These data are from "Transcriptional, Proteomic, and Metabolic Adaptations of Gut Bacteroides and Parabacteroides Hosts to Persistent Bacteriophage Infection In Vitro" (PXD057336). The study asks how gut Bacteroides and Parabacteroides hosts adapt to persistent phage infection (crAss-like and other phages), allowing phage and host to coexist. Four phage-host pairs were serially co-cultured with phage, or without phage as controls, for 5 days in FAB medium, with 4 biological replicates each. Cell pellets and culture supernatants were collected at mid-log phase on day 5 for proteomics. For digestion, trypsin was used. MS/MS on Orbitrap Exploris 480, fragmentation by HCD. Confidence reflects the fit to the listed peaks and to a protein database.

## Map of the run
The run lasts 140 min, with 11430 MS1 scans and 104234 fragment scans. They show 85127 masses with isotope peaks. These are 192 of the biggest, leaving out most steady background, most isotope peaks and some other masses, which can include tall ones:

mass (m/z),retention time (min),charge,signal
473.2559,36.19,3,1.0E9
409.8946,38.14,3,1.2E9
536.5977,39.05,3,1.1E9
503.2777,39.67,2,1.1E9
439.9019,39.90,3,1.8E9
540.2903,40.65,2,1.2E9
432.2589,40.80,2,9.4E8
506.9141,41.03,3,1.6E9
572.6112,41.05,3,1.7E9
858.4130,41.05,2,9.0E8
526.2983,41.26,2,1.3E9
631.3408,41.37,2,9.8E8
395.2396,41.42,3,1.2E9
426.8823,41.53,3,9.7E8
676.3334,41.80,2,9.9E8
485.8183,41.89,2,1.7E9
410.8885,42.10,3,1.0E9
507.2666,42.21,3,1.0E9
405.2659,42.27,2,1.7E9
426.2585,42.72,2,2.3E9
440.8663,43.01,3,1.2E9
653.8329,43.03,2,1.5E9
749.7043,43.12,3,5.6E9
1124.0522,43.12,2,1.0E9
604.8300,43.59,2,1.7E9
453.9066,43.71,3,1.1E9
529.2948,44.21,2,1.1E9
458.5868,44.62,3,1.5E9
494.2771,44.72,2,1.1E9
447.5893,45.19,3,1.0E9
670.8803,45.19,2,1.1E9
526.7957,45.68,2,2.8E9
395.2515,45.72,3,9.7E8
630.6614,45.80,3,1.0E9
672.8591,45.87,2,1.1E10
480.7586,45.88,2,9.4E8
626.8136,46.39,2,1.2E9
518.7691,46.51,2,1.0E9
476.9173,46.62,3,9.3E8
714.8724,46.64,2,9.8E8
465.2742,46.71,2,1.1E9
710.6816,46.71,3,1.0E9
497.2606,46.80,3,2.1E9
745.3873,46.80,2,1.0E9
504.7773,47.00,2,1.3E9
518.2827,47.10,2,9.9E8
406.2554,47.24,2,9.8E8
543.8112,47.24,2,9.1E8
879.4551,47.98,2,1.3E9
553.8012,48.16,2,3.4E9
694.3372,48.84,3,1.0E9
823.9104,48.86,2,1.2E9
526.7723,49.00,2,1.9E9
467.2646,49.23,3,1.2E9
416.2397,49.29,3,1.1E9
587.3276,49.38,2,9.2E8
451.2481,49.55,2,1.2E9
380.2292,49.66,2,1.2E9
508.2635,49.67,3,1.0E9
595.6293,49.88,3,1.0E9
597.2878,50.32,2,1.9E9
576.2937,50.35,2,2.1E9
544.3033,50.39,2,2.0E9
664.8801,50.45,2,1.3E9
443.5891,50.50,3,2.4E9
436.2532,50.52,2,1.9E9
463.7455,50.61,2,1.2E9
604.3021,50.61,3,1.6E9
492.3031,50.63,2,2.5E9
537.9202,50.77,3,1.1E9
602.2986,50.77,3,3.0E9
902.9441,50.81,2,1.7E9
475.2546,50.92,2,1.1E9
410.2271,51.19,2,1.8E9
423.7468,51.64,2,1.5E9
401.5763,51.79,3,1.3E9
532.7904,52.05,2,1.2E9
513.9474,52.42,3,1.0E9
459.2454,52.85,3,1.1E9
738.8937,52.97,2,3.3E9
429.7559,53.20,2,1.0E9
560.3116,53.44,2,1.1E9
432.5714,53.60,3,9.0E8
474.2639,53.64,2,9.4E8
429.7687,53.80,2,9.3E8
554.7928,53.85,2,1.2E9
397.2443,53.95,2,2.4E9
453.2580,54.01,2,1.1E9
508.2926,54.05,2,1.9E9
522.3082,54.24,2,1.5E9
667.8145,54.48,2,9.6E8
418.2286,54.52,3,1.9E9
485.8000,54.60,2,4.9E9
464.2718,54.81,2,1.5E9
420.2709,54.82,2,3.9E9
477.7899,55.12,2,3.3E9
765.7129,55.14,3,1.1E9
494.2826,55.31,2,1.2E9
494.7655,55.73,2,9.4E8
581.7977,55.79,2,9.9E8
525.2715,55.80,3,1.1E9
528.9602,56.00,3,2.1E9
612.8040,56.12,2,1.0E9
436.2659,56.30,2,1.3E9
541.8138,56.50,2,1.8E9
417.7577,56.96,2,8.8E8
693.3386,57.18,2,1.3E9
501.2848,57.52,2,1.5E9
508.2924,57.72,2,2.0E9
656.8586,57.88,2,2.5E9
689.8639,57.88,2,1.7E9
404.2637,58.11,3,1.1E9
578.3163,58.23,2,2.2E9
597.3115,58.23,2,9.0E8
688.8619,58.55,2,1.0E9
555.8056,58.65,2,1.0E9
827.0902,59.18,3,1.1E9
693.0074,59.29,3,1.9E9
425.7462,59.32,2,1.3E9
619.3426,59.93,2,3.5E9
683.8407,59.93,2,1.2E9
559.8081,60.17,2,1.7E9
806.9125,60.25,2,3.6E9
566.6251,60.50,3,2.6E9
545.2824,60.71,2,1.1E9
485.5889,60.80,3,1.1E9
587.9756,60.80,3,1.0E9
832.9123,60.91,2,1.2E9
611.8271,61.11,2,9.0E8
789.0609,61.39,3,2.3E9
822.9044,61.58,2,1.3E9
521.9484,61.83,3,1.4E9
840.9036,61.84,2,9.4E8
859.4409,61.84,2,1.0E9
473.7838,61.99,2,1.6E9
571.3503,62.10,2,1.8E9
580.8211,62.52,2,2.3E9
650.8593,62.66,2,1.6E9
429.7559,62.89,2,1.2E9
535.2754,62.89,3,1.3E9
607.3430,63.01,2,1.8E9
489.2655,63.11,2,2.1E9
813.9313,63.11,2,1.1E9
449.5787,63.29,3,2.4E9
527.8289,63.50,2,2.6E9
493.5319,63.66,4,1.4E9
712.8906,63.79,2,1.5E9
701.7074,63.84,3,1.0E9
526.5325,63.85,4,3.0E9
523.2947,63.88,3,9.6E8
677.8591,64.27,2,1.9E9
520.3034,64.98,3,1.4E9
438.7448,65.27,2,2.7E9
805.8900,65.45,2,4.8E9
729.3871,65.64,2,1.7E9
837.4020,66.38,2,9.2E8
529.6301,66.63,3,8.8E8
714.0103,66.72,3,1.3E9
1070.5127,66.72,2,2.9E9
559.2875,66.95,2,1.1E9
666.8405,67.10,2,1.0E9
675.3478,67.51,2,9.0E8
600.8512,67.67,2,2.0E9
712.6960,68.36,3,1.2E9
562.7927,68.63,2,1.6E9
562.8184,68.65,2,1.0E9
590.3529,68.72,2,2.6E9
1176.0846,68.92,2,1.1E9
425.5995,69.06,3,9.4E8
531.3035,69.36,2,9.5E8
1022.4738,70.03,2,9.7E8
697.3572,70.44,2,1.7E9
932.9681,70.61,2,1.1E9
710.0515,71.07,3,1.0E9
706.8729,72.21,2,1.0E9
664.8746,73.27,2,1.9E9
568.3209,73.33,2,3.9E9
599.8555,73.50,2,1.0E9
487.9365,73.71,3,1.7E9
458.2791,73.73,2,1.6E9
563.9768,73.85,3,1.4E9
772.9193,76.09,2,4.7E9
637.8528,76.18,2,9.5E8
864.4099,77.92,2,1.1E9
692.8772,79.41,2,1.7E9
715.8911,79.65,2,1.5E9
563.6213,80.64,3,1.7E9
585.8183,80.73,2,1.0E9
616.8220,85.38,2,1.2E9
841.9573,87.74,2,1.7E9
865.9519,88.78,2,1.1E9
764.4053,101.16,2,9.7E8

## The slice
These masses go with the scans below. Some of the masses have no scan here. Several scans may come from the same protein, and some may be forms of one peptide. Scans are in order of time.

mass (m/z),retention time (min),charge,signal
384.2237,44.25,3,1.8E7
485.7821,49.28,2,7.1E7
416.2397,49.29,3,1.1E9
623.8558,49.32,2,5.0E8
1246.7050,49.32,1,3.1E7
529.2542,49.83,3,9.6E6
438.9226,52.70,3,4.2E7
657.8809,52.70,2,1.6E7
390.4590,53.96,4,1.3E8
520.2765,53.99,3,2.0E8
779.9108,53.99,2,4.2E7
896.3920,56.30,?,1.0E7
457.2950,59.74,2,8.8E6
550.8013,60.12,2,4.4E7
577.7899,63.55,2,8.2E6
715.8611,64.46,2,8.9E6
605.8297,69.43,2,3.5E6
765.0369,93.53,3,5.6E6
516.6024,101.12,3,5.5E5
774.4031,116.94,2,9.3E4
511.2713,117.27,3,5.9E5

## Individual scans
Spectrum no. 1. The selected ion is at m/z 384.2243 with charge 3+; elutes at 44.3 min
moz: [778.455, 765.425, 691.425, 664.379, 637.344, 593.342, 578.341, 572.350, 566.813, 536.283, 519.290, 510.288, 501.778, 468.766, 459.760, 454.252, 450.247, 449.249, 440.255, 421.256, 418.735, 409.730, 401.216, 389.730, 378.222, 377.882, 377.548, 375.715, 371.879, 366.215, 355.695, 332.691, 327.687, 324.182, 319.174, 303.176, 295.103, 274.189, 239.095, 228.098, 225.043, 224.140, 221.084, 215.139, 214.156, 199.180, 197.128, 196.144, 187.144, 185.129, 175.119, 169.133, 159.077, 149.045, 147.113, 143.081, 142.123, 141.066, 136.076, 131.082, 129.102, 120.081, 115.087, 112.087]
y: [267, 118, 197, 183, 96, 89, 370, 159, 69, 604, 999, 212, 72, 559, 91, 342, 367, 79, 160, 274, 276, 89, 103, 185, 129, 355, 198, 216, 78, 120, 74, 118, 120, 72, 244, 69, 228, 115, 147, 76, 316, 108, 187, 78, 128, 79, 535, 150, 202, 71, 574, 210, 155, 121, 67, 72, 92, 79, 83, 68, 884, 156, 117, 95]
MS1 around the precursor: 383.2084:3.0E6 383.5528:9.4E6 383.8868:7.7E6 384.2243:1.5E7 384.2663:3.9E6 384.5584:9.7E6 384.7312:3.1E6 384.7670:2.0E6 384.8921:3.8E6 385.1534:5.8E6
Annotation:
175.119,y1
303.176,y2
450.247,y3
578.341,y4
691.425,y5
778.455,y6
389.730,y6++
440.255,y7++
468.766,y8++
519.290,y9++
215.139,b2
459.760,y8-H2O++
510.288,y9-H2O++
197.128,b2-H2O
187.144,a2
378.222,prec-H2O+++
112.087,Imm-R-NH3
120.081,Imm-F
Call: ITGTSLKFQR
Match confidence: very strong
Likely co-fragmented peptide: QLAATKDFVR, 3+, precursor 383.55. Ions: y2 274.189, y3 421.256, y4 536.283, y5 664.379, y6 765.425

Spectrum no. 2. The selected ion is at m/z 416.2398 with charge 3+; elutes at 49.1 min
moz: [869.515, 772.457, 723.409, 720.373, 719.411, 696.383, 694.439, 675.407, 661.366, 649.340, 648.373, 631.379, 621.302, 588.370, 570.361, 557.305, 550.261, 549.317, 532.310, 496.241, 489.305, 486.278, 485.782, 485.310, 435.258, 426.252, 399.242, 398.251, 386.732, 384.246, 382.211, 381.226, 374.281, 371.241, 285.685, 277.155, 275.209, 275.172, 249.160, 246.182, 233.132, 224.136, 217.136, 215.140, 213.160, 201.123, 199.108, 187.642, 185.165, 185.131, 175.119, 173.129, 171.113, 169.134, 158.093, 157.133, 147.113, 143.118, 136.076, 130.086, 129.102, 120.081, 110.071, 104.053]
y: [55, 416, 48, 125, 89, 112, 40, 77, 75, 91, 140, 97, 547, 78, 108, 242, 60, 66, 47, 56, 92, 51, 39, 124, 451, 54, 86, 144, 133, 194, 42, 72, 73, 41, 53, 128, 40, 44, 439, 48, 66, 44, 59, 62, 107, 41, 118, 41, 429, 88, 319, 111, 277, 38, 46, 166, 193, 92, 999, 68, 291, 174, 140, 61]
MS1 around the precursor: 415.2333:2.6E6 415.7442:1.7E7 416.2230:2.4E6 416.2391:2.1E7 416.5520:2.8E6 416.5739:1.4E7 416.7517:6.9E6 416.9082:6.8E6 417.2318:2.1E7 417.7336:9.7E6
Annotation:
147.113,y1
275.209,y2
374.281,y3
187.642,y3++
489.305,y4
588.370,y5
675.407,y6
772.457,y7
386.732,y7++
869.515,y8
435.258,y8++
485.782,y9++
277.155,b2
129.102,y1-H2O
130.086,y1-NH3
570.361,y5-H2O
285.685,y5-H2O++
426.252,y8-H2O++
249.160,a2
496.241,int(PPSVD)
136.076,Imm-Y
Call: YLTPPSVDVKK
Match confidence: very strong

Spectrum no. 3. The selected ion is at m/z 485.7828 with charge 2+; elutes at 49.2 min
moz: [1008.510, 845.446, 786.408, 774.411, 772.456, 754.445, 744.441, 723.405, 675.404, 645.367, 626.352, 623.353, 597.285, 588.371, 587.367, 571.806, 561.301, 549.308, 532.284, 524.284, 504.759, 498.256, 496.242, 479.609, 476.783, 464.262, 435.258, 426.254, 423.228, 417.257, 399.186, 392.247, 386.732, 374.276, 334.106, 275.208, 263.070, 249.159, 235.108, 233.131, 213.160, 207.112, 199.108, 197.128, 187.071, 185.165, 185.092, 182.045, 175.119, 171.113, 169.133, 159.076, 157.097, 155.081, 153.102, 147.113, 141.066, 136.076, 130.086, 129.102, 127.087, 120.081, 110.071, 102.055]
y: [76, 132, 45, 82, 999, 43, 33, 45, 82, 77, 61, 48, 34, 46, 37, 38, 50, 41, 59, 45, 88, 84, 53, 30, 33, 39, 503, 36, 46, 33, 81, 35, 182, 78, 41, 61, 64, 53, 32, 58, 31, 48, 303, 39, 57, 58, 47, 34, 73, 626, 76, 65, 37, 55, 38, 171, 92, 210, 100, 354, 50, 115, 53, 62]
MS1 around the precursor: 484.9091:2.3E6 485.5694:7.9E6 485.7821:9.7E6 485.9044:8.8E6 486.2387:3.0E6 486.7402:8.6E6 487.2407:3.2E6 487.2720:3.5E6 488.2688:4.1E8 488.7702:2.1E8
Compared with scan 2, this peptide measures about 276.15 Da lighter. The two peak together, so the shorter may have broken off the longer in the ion source. The peaks in common include scan 2's y1, y2, y3, y5, y6, y7, y7++ and y8++.
Annotation:
147.113,y1
275.208,y2
374.276,y3
588.371,y5
675.404,y6
772.456,y7
386.732,y7++
435.258,y8++
199.108,b2
597.285,b6
129.102,y1-H2O
130.086,y1-NH3
754.445,y7-H2O
426.254,y8-H2O++
171.113,a2
157.097,int(PS-CO)
185.092,int(PS)
399.186,int(PSVD)
496.242,int(PPSVD)
498.256,int(PSVDV)
626.352,int(PSVDVK)
Call: TPPSVDVKK
Match confidence: very strong

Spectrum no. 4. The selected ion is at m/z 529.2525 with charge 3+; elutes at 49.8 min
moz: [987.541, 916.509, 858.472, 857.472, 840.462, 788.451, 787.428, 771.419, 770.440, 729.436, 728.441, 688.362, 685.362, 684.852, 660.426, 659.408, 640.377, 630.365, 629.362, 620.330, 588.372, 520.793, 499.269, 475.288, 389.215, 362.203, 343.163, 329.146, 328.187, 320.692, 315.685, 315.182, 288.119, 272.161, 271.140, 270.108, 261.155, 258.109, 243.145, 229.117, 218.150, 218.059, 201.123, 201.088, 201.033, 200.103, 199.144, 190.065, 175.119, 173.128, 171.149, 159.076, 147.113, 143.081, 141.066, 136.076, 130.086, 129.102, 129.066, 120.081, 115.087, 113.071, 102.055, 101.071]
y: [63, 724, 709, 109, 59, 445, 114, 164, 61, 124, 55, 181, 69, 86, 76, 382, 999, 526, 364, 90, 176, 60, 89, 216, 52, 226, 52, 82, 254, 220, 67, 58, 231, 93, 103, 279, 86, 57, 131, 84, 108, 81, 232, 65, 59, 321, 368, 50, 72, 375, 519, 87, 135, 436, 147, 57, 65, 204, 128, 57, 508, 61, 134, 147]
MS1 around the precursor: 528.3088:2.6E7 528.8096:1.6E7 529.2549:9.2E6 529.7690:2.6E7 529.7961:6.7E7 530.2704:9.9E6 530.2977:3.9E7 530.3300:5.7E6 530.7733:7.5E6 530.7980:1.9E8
Annotation:
147.113,y1
218.150,y2
620.330,y11++
684.852,y12++
218.059,b2
129.102,y1-H2O
130.086,y1-NH3
201.123,y2-NH3
190.065,a2
102.055,Imm-E
Call: GC[Carbamidomethyl]EGC[Carbamidomethyl]INHDILVAK
Match confidence: strong

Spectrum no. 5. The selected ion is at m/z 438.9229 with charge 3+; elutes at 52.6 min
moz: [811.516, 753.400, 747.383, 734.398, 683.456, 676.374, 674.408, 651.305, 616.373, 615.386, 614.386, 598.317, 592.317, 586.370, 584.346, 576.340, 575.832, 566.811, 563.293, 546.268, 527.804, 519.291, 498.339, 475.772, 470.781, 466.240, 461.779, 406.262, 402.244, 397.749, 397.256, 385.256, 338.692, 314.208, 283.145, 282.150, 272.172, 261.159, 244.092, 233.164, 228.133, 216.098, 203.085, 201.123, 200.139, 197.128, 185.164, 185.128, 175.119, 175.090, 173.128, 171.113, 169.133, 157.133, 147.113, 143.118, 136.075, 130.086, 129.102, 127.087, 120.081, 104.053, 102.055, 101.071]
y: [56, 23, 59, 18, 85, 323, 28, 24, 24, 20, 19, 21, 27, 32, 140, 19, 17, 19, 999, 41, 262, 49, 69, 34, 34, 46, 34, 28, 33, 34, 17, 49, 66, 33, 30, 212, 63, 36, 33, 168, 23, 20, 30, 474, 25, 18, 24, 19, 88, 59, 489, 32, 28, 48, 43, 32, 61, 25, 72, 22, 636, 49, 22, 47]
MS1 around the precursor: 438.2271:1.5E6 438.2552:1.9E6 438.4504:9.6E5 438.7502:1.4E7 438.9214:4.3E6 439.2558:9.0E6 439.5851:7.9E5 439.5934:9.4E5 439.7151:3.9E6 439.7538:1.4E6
Annotation:
175.119,y1
272.172,y2
385.256,y3
498.339,y4
683.456,y6
811.516,y7
406.262,y7++
470.781,y8++
527.804,y9++
584.346,y10++
261.159,b2
397.749,y7-NH3++
461.779,y8-H2O++
519.291,y9-NH3++
575.832,y10-NH3++
233.164,a2
101.071,Imm-Q
102.055,Imm-E
120.081,Imm-F
Call: FLNEQGKILPR
Match confidence: very strong

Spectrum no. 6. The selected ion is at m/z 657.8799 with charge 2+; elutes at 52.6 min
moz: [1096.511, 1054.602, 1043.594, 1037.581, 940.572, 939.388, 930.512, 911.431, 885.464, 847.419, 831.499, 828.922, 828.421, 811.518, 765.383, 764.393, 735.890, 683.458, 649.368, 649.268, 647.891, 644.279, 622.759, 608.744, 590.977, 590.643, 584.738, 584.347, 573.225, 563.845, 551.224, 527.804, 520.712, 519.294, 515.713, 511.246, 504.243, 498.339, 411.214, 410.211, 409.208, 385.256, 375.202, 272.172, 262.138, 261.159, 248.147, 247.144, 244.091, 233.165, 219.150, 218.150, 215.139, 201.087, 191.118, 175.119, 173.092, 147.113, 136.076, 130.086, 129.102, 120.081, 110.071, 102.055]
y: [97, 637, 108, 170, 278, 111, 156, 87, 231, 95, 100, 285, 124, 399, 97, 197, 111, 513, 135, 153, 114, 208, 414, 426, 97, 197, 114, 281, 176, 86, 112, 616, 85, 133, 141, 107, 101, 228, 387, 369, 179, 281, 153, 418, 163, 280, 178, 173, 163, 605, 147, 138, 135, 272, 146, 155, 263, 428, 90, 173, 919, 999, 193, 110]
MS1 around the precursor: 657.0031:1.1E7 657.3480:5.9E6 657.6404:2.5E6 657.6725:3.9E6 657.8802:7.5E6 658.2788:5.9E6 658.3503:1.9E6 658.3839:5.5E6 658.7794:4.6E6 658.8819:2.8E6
The same neutral mass as scan 5, at another charge and at about the same time. The peaks in common include that scan's y1, y2, y3, y4, y6, y7, y9++ and y10++.
Annotation:
175.119,y1
272.172,y2
385.256,y3
498.339,y4
683.458,y6
811.518,y7
1054.602,y9
527.804,y9++
584.347,y10++
261.159,b2
375.202,b3
504.243,b4
409.208,b7++
930.512,b8
1043.594,b9
1037.581,y9-NH3
519.294,y9-NH3++
233.165,a2
649.368,prec-NH3++
244.091,int(NE)
102.055,Imm-E
120.081,Imm-F
Call: FLNEQGKILPR
Match confidence: very strong

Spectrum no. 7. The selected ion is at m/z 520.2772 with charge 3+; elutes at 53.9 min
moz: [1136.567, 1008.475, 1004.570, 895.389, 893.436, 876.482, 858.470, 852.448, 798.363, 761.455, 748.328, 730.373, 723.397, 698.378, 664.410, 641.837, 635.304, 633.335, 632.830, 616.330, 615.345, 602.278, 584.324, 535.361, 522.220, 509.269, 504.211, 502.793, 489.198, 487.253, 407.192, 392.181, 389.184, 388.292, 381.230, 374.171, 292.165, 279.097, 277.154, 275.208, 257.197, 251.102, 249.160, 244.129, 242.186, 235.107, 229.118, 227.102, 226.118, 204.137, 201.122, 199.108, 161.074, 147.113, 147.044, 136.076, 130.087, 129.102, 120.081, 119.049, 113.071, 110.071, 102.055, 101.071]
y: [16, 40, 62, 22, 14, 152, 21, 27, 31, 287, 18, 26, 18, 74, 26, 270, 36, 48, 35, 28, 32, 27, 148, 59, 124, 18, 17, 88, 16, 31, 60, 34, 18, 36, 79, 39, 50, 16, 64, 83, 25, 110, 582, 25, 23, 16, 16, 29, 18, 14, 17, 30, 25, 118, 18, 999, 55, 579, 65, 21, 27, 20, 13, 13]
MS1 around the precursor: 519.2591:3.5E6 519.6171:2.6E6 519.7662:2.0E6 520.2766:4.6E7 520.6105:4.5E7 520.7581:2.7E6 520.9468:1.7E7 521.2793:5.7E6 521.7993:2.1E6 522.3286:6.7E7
Annotation:
147.113,y1
275.208,y2
388.292,y3
535.361,y4
761.455,y6
381.230,y6++
876.482,y7
1004.570,y8
502.793,y8++
584.324,y9++
641.837,y10++
698.378,y11++
277.154,b2
392.181,b3
798.363,b6
129.102,y1-H2O
130.087,y1-NH3
257.197,y2-H2O
858.470,y7-H2O
632.830,y10-H2O++
374.171,b3-H2O
249.160,a2
199.108,int(PE-CO)
201.122,int(ID-CO)
227.102,int(PE)
229.118,int(ID)
242.186,int(LK)
244.129,int(KD)
251.102,int(DY-CO)
279.097,int(DY)
292.165,int(YK)
407.192,int(DYK)
487.253,int(PEFL)
489.198,int(DPEF)
522.220,int(DYKD)
615.345,int(PEFLK)
102.055,Imm-E
120.081,Imm-F
136.076,Imm-Y
633.335,y10-H2O++ isotope
Call: YIDYKDPEFLKK
Match confidence: very strong

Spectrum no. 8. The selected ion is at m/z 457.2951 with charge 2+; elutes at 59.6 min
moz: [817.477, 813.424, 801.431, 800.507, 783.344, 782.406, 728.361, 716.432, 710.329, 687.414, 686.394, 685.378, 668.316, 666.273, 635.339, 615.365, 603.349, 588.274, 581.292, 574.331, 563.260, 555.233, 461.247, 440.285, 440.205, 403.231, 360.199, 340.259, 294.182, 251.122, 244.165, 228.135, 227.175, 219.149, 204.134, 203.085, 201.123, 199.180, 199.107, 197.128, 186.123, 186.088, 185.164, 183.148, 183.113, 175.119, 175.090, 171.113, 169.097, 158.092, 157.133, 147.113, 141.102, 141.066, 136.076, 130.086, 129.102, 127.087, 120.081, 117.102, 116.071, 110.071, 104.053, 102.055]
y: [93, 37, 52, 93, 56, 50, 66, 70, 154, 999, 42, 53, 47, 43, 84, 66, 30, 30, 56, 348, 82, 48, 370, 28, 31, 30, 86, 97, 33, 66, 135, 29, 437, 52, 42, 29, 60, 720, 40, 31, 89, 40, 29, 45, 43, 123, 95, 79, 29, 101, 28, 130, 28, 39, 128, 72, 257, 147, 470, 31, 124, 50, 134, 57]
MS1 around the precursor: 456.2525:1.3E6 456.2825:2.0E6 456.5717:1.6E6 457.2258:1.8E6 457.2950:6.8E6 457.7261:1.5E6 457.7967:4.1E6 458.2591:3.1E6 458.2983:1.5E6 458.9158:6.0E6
Annotation:
175.119,y1
360.199,y4
461.247,y5
574.331,y6
687.414,y7
227.175,b2
340.259,b3
158.092,y1-NH3
199.180,a2
186.088,int(GGA)
Call: IILITGGAR
Match confidence: strong

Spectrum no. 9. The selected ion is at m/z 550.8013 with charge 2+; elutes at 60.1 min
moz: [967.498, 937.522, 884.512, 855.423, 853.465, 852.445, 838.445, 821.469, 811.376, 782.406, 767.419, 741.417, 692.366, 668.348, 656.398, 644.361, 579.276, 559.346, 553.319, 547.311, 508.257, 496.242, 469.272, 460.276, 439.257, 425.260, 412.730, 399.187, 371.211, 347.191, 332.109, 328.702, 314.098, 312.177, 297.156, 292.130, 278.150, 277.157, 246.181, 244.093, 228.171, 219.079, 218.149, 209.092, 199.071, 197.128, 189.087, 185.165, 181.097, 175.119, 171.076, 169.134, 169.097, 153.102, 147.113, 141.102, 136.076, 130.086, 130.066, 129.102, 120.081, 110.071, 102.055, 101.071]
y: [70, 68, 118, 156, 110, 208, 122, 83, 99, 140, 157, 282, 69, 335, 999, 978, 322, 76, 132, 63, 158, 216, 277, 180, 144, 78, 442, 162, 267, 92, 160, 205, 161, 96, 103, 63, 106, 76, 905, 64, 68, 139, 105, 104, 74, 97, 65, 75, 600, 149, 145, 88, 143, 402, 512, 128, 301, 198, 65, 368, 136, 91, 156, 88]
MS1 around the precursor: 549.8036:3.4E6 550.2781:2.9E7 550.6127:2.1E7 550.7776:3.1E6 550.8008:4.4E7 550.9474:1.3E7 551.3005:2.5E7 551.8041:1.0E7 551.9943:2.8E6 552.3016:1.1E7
Against scan 2, the neutral mass is about 146.11 Da lighter. Recurring here: that scan's b2 and y1. Shifted by that mass, divided by the ion's charge: scan 2's y9++ to 412.730 (y8++ here).
Annotation:
147.113,y1
246.181,y2
460.276,y4
547.311,y5
644.361,y6
741.417,y7
371.211,y7++
412.730,y8++
469.272,y9++
277.157,b2
855.423,b8
129.102,y1-H2O
130.086,y1-NH3
228.171,y2-H2O
278.150,int(T[Dehydrated]PP)
399.187,int(PSVD)
496.242,int(PPSVD)
136.076,Imm-Y
Call: YLT[Dehydrated]PPSVDVK
Match confidence: strong

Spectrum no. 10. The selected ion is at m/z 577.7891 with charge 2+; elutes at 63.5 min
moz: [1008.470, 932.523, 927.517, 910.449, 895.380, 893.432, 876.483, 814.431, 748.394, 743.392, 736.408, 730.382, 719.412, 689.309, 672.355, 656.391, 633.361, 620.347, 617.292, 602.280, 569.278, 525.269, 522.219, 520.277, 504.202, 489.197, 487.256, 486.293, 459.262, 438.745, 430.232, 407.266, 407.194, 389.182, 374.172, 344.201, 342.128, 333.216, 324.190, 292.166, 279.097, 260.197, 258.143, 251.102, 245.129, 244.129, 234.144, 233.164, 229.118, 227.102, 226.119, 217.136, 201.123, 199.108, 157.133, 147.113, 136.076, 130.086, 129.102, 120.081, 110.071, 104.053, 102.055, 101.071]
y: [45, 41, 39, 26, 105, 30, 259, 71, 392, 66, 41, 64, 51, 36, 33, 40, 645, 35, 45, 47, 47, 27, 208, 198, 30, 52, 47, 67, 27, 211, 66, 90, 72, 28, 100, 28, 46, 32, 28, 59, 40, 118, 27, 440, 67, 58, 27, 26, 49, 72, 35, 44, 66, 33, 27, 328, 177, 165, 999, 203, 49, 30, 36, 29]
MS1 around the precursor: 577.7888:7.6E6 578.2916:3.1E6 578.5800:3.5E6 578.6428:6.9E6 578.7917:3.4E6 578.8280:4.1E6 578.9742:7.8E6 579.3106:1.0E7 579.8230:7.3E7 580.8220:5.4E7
Annotation:
147.113,y1
260.197,y2
407.266,y3
633.361,y5
748.394,y6
876.483,y7
438.745,y7++
520.277,y8++
279.097,b2
407.194,b3
522.219,b4
895.380,b7
1008.470,b8
129.102,y1-H2O
130.086,y1-NH3
730.382,y6-H2O
430.232,y7-NH3++
389.182,b3-H2O
251.102,a2
569.278,prec-NH3++
199.108,int(PE-CO)
227.102,int(PE)
244.129,int(KD)
292.166,int(YK)
342.128,int(DPE)
374.172,int(PEF)
487.256,int(PEFL)
489.197,int(DPEF)
102.055,Imm-E
120.081,Imm-F
136.076,Imm-Y
Call: DYKDPEFLK
Match confidence: very strong

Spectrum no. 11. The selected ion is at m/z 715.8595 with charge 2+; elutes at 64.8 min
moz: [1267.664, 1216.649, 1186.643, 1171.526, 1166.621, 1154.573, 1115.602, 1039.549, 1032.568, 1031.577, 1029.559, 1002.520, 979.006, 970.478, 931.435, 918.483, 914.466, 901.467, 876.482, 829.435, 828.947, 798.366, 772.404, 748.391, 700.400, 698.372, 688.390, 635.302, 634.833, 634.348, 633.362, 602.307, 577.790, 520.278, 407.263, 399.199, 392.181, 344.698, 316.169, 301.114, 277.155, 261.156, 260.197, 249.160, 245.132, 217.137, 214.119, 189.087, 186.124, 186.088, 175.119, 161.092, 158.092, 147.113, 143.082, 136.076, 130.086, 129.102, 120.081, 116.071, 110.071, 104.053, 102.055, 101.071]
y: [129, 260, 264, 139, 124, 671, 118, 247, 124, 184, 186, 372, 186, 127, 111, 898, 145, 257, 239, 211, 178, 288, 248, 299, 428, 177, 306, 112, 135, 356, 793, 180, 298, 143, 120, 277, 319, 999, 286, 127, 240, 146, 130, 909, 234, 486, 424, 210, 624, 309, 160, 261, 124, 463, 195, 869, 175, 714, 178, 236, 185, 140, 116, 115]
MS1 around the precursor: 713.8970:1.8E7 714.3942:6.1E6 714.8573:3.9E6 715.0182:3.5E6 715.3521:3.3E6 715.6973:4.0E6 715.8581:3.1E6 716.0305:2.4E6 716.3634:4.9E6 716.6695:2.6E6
Against scan 7, the neutral mass is about 128.11 Da lighter. Shared peaks include that scan's b2, b3, b6 and y1. Moved by the same mass, divided by the ion's charge: scan 7's y4 to 407.263 (y3 here), y6 to 633.362 (y5 here), y7 to 748.391 (y6 here), y8 to 876.482 (y7 here), y9++ to 520.278 (y8++ here).
Annotation:
147.113,y1
260.197,y2
407.263,y3
633.362,y5
748.391,y6
876.482,y7
1039.549,y8
520.278,y8++
1154.573,y9
577.790,y9++
1267.664,y10
277.155,b2
392.181,b3
798.366,b6
1171.526,b9
129.102,y1-H2O
130.086,y1-NH3
249.160,a2
102.055,Imm-E
120.081,Imm-F
136.076,Imm-Y
Call: YIDYKDPEFLK
Match confidence: strong

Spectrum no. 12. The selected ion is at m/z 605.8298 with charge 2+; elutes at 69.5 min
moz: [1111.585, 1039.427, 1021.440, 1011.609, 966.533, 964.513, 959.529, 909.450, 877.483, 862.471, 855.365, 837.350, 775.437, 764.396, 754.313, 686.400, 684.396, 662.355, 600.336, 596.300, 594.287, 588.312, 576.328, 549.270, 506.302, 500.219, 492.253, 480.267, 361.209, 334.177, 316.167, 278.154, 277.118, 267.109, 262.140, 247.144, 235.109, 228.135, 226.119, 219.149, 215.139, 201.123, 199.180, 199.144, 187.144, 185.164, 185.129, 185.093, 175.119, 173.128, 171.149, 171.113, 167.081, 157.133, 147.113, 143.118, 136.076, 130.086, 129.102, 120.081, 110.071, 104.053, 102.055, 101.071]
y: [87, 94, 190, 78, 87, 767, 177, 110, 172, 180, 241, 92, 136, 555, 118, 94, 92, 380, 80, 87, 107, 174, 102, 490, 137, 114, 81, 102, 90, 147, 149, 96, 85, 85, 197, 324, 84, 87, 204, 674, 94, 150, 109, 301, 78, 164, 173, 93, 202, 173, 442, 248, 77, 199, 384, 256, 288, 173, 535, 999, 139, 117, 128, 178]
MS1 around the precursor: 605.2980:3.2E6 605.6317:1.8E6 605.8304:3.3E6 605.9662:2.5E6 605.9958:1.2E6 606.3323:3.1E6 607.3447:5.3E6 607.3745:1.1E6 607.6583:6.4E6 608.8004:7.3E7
Annotation:
147.113,y1
278.154,y2
764.396,y8
877.483,y9
964.513,y10
1111.585,y11
247.144,b2
334.177,b3
129.102,y1-H2O
130.086,y1-NH3
316.167,b3-H2O
219.149,a2
104.053,Imm-M
120.081,Imm-F
Call: VFSLTSGAAVMK
Match confidence: very strong
Likely co-fragmented peptide: VVEHEC[Carbamidomethyl]TPSILGMVDK, 3+, precursor 605.30. Ions: b2 199.144, y2 262.140, y3 361.209, y4 492.253, y5 549.270, b5 594.287, y6 662.355, y7 775.437, b7 855.365, y8 862.471, y9 959.529

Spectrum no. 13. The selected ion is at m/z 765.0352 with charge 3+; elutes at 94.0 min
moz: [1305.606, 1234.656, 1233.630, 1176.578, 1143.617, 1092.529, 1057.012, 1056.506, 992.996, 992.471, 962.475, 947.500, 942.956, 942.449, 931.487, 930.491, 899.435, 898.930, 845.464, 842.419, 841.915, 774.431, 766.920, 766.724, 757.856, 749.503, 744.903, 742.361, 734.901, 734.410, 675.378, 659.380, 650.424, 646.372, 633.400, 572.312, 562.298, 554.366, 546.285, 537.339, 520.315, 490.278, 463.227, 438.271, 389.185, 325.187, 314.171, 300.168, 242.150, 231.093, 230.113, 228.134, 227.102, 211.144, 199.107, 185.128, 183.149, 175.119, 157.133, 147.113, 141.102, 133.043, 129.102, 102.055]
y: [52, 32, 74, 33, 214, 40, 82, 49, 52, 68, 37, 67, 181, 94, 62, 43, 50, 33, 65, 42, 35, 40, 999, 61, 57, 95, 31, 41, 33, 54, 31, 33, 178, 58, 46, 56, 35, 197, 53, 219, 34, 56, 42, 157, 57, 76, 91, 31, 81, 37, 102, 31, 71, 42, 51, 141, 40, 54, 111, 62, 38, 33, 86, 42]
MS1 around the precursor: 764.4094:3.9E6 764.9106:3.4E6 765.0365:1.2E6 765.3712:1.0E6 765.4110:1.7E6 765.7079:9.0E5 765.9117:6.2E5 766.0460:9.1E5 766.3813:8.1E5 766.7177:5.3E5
Annotation: none made
Call: unidentified

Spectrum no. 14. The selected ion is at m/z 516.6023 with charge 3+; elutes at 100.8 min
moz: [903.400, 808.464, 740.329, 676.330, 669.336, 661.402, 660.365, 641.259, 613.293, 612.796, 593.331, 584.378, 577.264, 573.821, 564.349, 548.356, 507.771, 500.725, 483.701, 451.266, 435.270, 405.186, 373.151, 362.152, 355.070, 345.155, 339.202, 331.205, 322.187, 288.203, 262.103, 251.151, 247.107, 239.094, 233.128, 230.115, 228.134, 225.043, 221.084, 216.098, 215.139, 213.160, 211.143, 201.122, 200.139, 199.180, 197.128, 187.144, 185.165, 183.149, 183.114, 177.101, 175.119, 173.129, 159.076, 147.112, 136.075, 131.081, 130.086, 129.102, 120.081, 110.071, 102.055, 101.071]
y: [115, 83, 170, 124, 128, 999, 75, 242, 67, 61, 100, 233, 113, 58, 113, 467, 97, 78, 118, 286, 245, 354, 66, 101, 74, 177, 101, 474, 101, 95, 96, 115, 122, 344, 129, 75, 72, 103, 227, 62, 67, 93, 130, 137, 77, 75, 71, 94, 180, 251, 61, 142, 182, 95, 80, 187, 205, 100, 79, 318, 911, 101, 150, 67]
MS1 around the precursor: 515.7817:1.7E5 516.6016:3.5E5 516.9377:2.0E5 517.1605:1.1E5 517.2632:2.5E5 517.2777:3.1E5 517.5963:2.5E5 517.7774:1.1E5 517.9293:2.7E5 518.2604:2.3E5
Annotation:
147.112,y1
641.259,y5
740.329,y6
903.400,y7
500.725,y8++
251.151,b2
322.187,b3
435.270,b4
548.356,b5
808.464,b7
129.102,y1-H2O
130.086,y1-NH3
577.264,y5-CH4SO
676.330,y6-CH4SO
362.152,y6-NH3++
110.071,Imm-H
136.075,Imm-Y
Call: HLALLPYVTDM[Oxidation]MK
Match confidence: weak
Competing matches: HLALLPYVTDMM[Oxidation]K (weak)
The fragments leave the site open.

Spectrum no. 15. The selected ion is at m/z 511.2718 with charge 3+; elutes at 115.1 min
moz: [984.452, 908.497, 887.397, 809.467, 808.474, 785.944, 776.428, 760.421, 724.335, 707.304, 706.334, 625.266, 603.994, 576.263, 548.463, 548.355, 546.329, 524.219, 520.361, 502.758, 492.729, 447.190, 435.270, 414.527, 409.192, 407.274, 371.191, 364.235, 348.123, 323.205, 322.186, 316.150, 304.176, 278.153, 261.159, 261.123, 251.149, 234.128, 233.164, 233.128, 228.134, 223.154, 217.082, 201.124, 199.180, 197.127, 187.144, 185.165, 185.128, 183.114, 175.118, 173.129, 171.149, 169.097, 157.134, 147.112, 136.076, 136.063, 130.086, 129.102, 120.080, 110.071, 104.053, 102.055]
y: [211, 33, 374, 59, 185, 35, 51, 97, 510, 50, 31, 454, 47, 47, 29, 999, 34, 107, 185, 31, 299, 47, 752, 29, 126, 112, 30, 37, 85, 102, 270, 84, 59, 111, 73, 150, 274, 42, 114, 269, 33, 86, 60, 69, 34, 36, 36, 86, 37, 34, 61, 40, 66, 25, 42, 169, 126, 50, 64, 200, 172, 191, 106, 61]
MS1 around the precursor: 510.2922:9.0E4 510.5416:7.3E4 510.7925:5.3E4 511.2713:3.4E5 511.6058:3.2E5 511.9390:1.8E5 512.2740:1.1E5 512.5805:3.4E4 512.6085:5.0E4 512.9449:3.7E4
Annotation:
147.112,y1
278.153,y2
409.192,y3
524.219,y4
625.266,y5
724.335,y6
887.397,y7
984.452,y8
492.729,y8++
251.149,b2
322.186,b3
435.270,b4
548.355,b5
323.205,b6++
808.474,b7
129.102,y1-H2O
130.086,y1-NH3
261.123,y2-NH3
707.304,y6-NH3
304.176,b3-H2O
223.154,a2
407.274,a4
520.361,a5
157.134,int(LA-CO)
173.129,int(VT-CO)
183.114,int(VT-H2O)
185.128,int(LA)
201.124,int(VT)
217.082,int(TD)
316.150,int(VTD)
348.123,int(TDM)
447.190,int(VTDM)
576.263,int(PYVTD)
104.053,Imm-M
110.071,Imm-H
136.076,Imm-Y
Call: HLALLPYVTDMMK
Match confidence: very strong

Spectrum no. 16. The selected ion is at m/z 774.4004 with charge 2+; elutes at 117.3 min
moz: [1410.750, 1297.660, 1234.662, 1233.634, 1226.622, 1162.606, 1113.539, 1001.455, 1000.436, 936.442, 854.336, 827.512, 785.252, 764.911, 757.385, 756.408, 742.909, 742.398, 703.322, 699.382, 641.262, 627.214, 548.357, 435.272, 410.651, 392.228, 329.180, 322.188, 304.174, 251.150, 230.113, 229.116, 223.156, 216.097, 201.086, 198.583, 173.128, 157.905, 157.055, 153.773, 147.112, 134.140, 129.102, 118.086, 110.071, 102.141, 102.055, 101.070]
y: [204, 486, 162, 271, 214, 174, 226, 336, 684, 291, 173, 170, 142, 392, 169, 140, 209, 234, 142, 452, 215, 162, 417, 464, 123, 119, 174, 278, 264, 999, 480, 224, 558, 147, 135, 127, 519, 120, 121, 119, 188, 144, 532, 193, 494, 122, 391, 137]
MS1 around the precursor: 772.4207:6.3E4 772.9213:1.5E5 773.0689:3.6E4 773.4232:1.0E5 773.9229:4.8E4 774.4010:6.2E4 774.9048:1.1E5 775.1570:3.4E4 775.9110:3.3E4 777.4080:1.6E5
Relative to scan 15, this peptide measures about 15.99 Da heavier. Recurring here: that scan's b2, b3, b4, b5 and y1. Moved by the same mass: scan 15's y5 to 641.262, y8 to 1000.436.
Annotation:
147.112,y1
641.262,y5
1000.436,y8
1113.539,y9
1226.622,y10
1297.660,y11
1410.750,y12
251.150,b2
322.188,b3
435.272,b4
548.357,b5
129.102,y1-H2O
304.174,b3-H2O
223.156,a2
110.071,Imm-H
Call: HLALLPYVTDM[Oxidation]MK
Match confidence: weak
Competing matches: HLALLPYVTDMM[Oxidation]K (very weak)
The fragments leave the site open.

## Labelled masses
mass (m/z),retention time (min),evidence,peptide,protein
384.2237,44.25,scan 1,ITGTSLKFQR,rpsR
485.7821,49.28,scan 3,TPPSVDVKK,rpsR
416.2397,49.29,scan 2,YLTPPSVDVKK,rpsR
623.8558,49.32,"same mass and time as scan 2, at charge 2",YLTPPSVDVKK,rpsR
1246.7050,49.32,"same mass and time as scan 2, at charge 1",YLTPPSVDVKK,rpsR
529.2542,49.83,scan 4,GC[Carbamidomethyl]EGC[Carbamidomethyl]INHDILVAK,GNAT family N-acetyltransferase (A0A139LPR5)
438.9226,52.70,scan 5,FLNEQGKILPR,rpsR
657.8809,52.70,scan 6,FLNEQGKILPR,rpsR
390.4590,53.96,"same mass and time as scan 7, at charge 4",YIDYKDPEFLKK,rpsR
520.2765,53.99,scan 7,YIDYKDPEFLKK,rpsR
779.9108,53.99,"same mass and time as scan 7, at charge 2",YIDYKDPEFLKK,rpsR
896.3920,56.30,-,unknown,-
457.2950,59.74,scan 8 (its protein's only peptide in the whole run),IILITGGAR,cobP (rests on one peptide)
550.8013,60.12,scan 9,YLT[Dehydrated]PPSVDVK,rpsR
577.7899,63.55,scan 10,DYKDPEFLK,rpsR
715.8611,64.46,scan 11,YIDYKDPEFLK,rpsR
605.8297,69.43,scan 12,VFSLTSGAAVMK,GNAT family N-acetyltransferase (A0A139LPR5)
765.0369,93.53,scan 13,unknown,-
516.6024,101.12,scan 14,HLALLPYVTDM[Oxidation]MK (site uncertain),rpsR
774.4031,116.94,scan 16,HLALLPYVTDM[Oxidation]MK (site uncertain),rpsR
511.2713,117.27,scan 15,HLALLPYVTDMMK,rpsR

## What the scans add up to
- Scans 1, 2, 3, 5, 6, 7, 9, 10, 11, 14, 15 and 16: 9 peptides of Small ribosomal subunit protein bS18 (rpsR, Q8A5S6, Bacteroides thetaiotaomicron). These scans cover residues 11-21, 34-56, 58-67 and 78-90 of its 90 residues.
- Scans 4 and 12: 2 peptides of GNAT family N-acetyltransferase (HMPREF2531_01436, A0A139LPR5, Bacteroides intestinalis). These scans cover residues 115-126 and 150-163 of its 185 residues.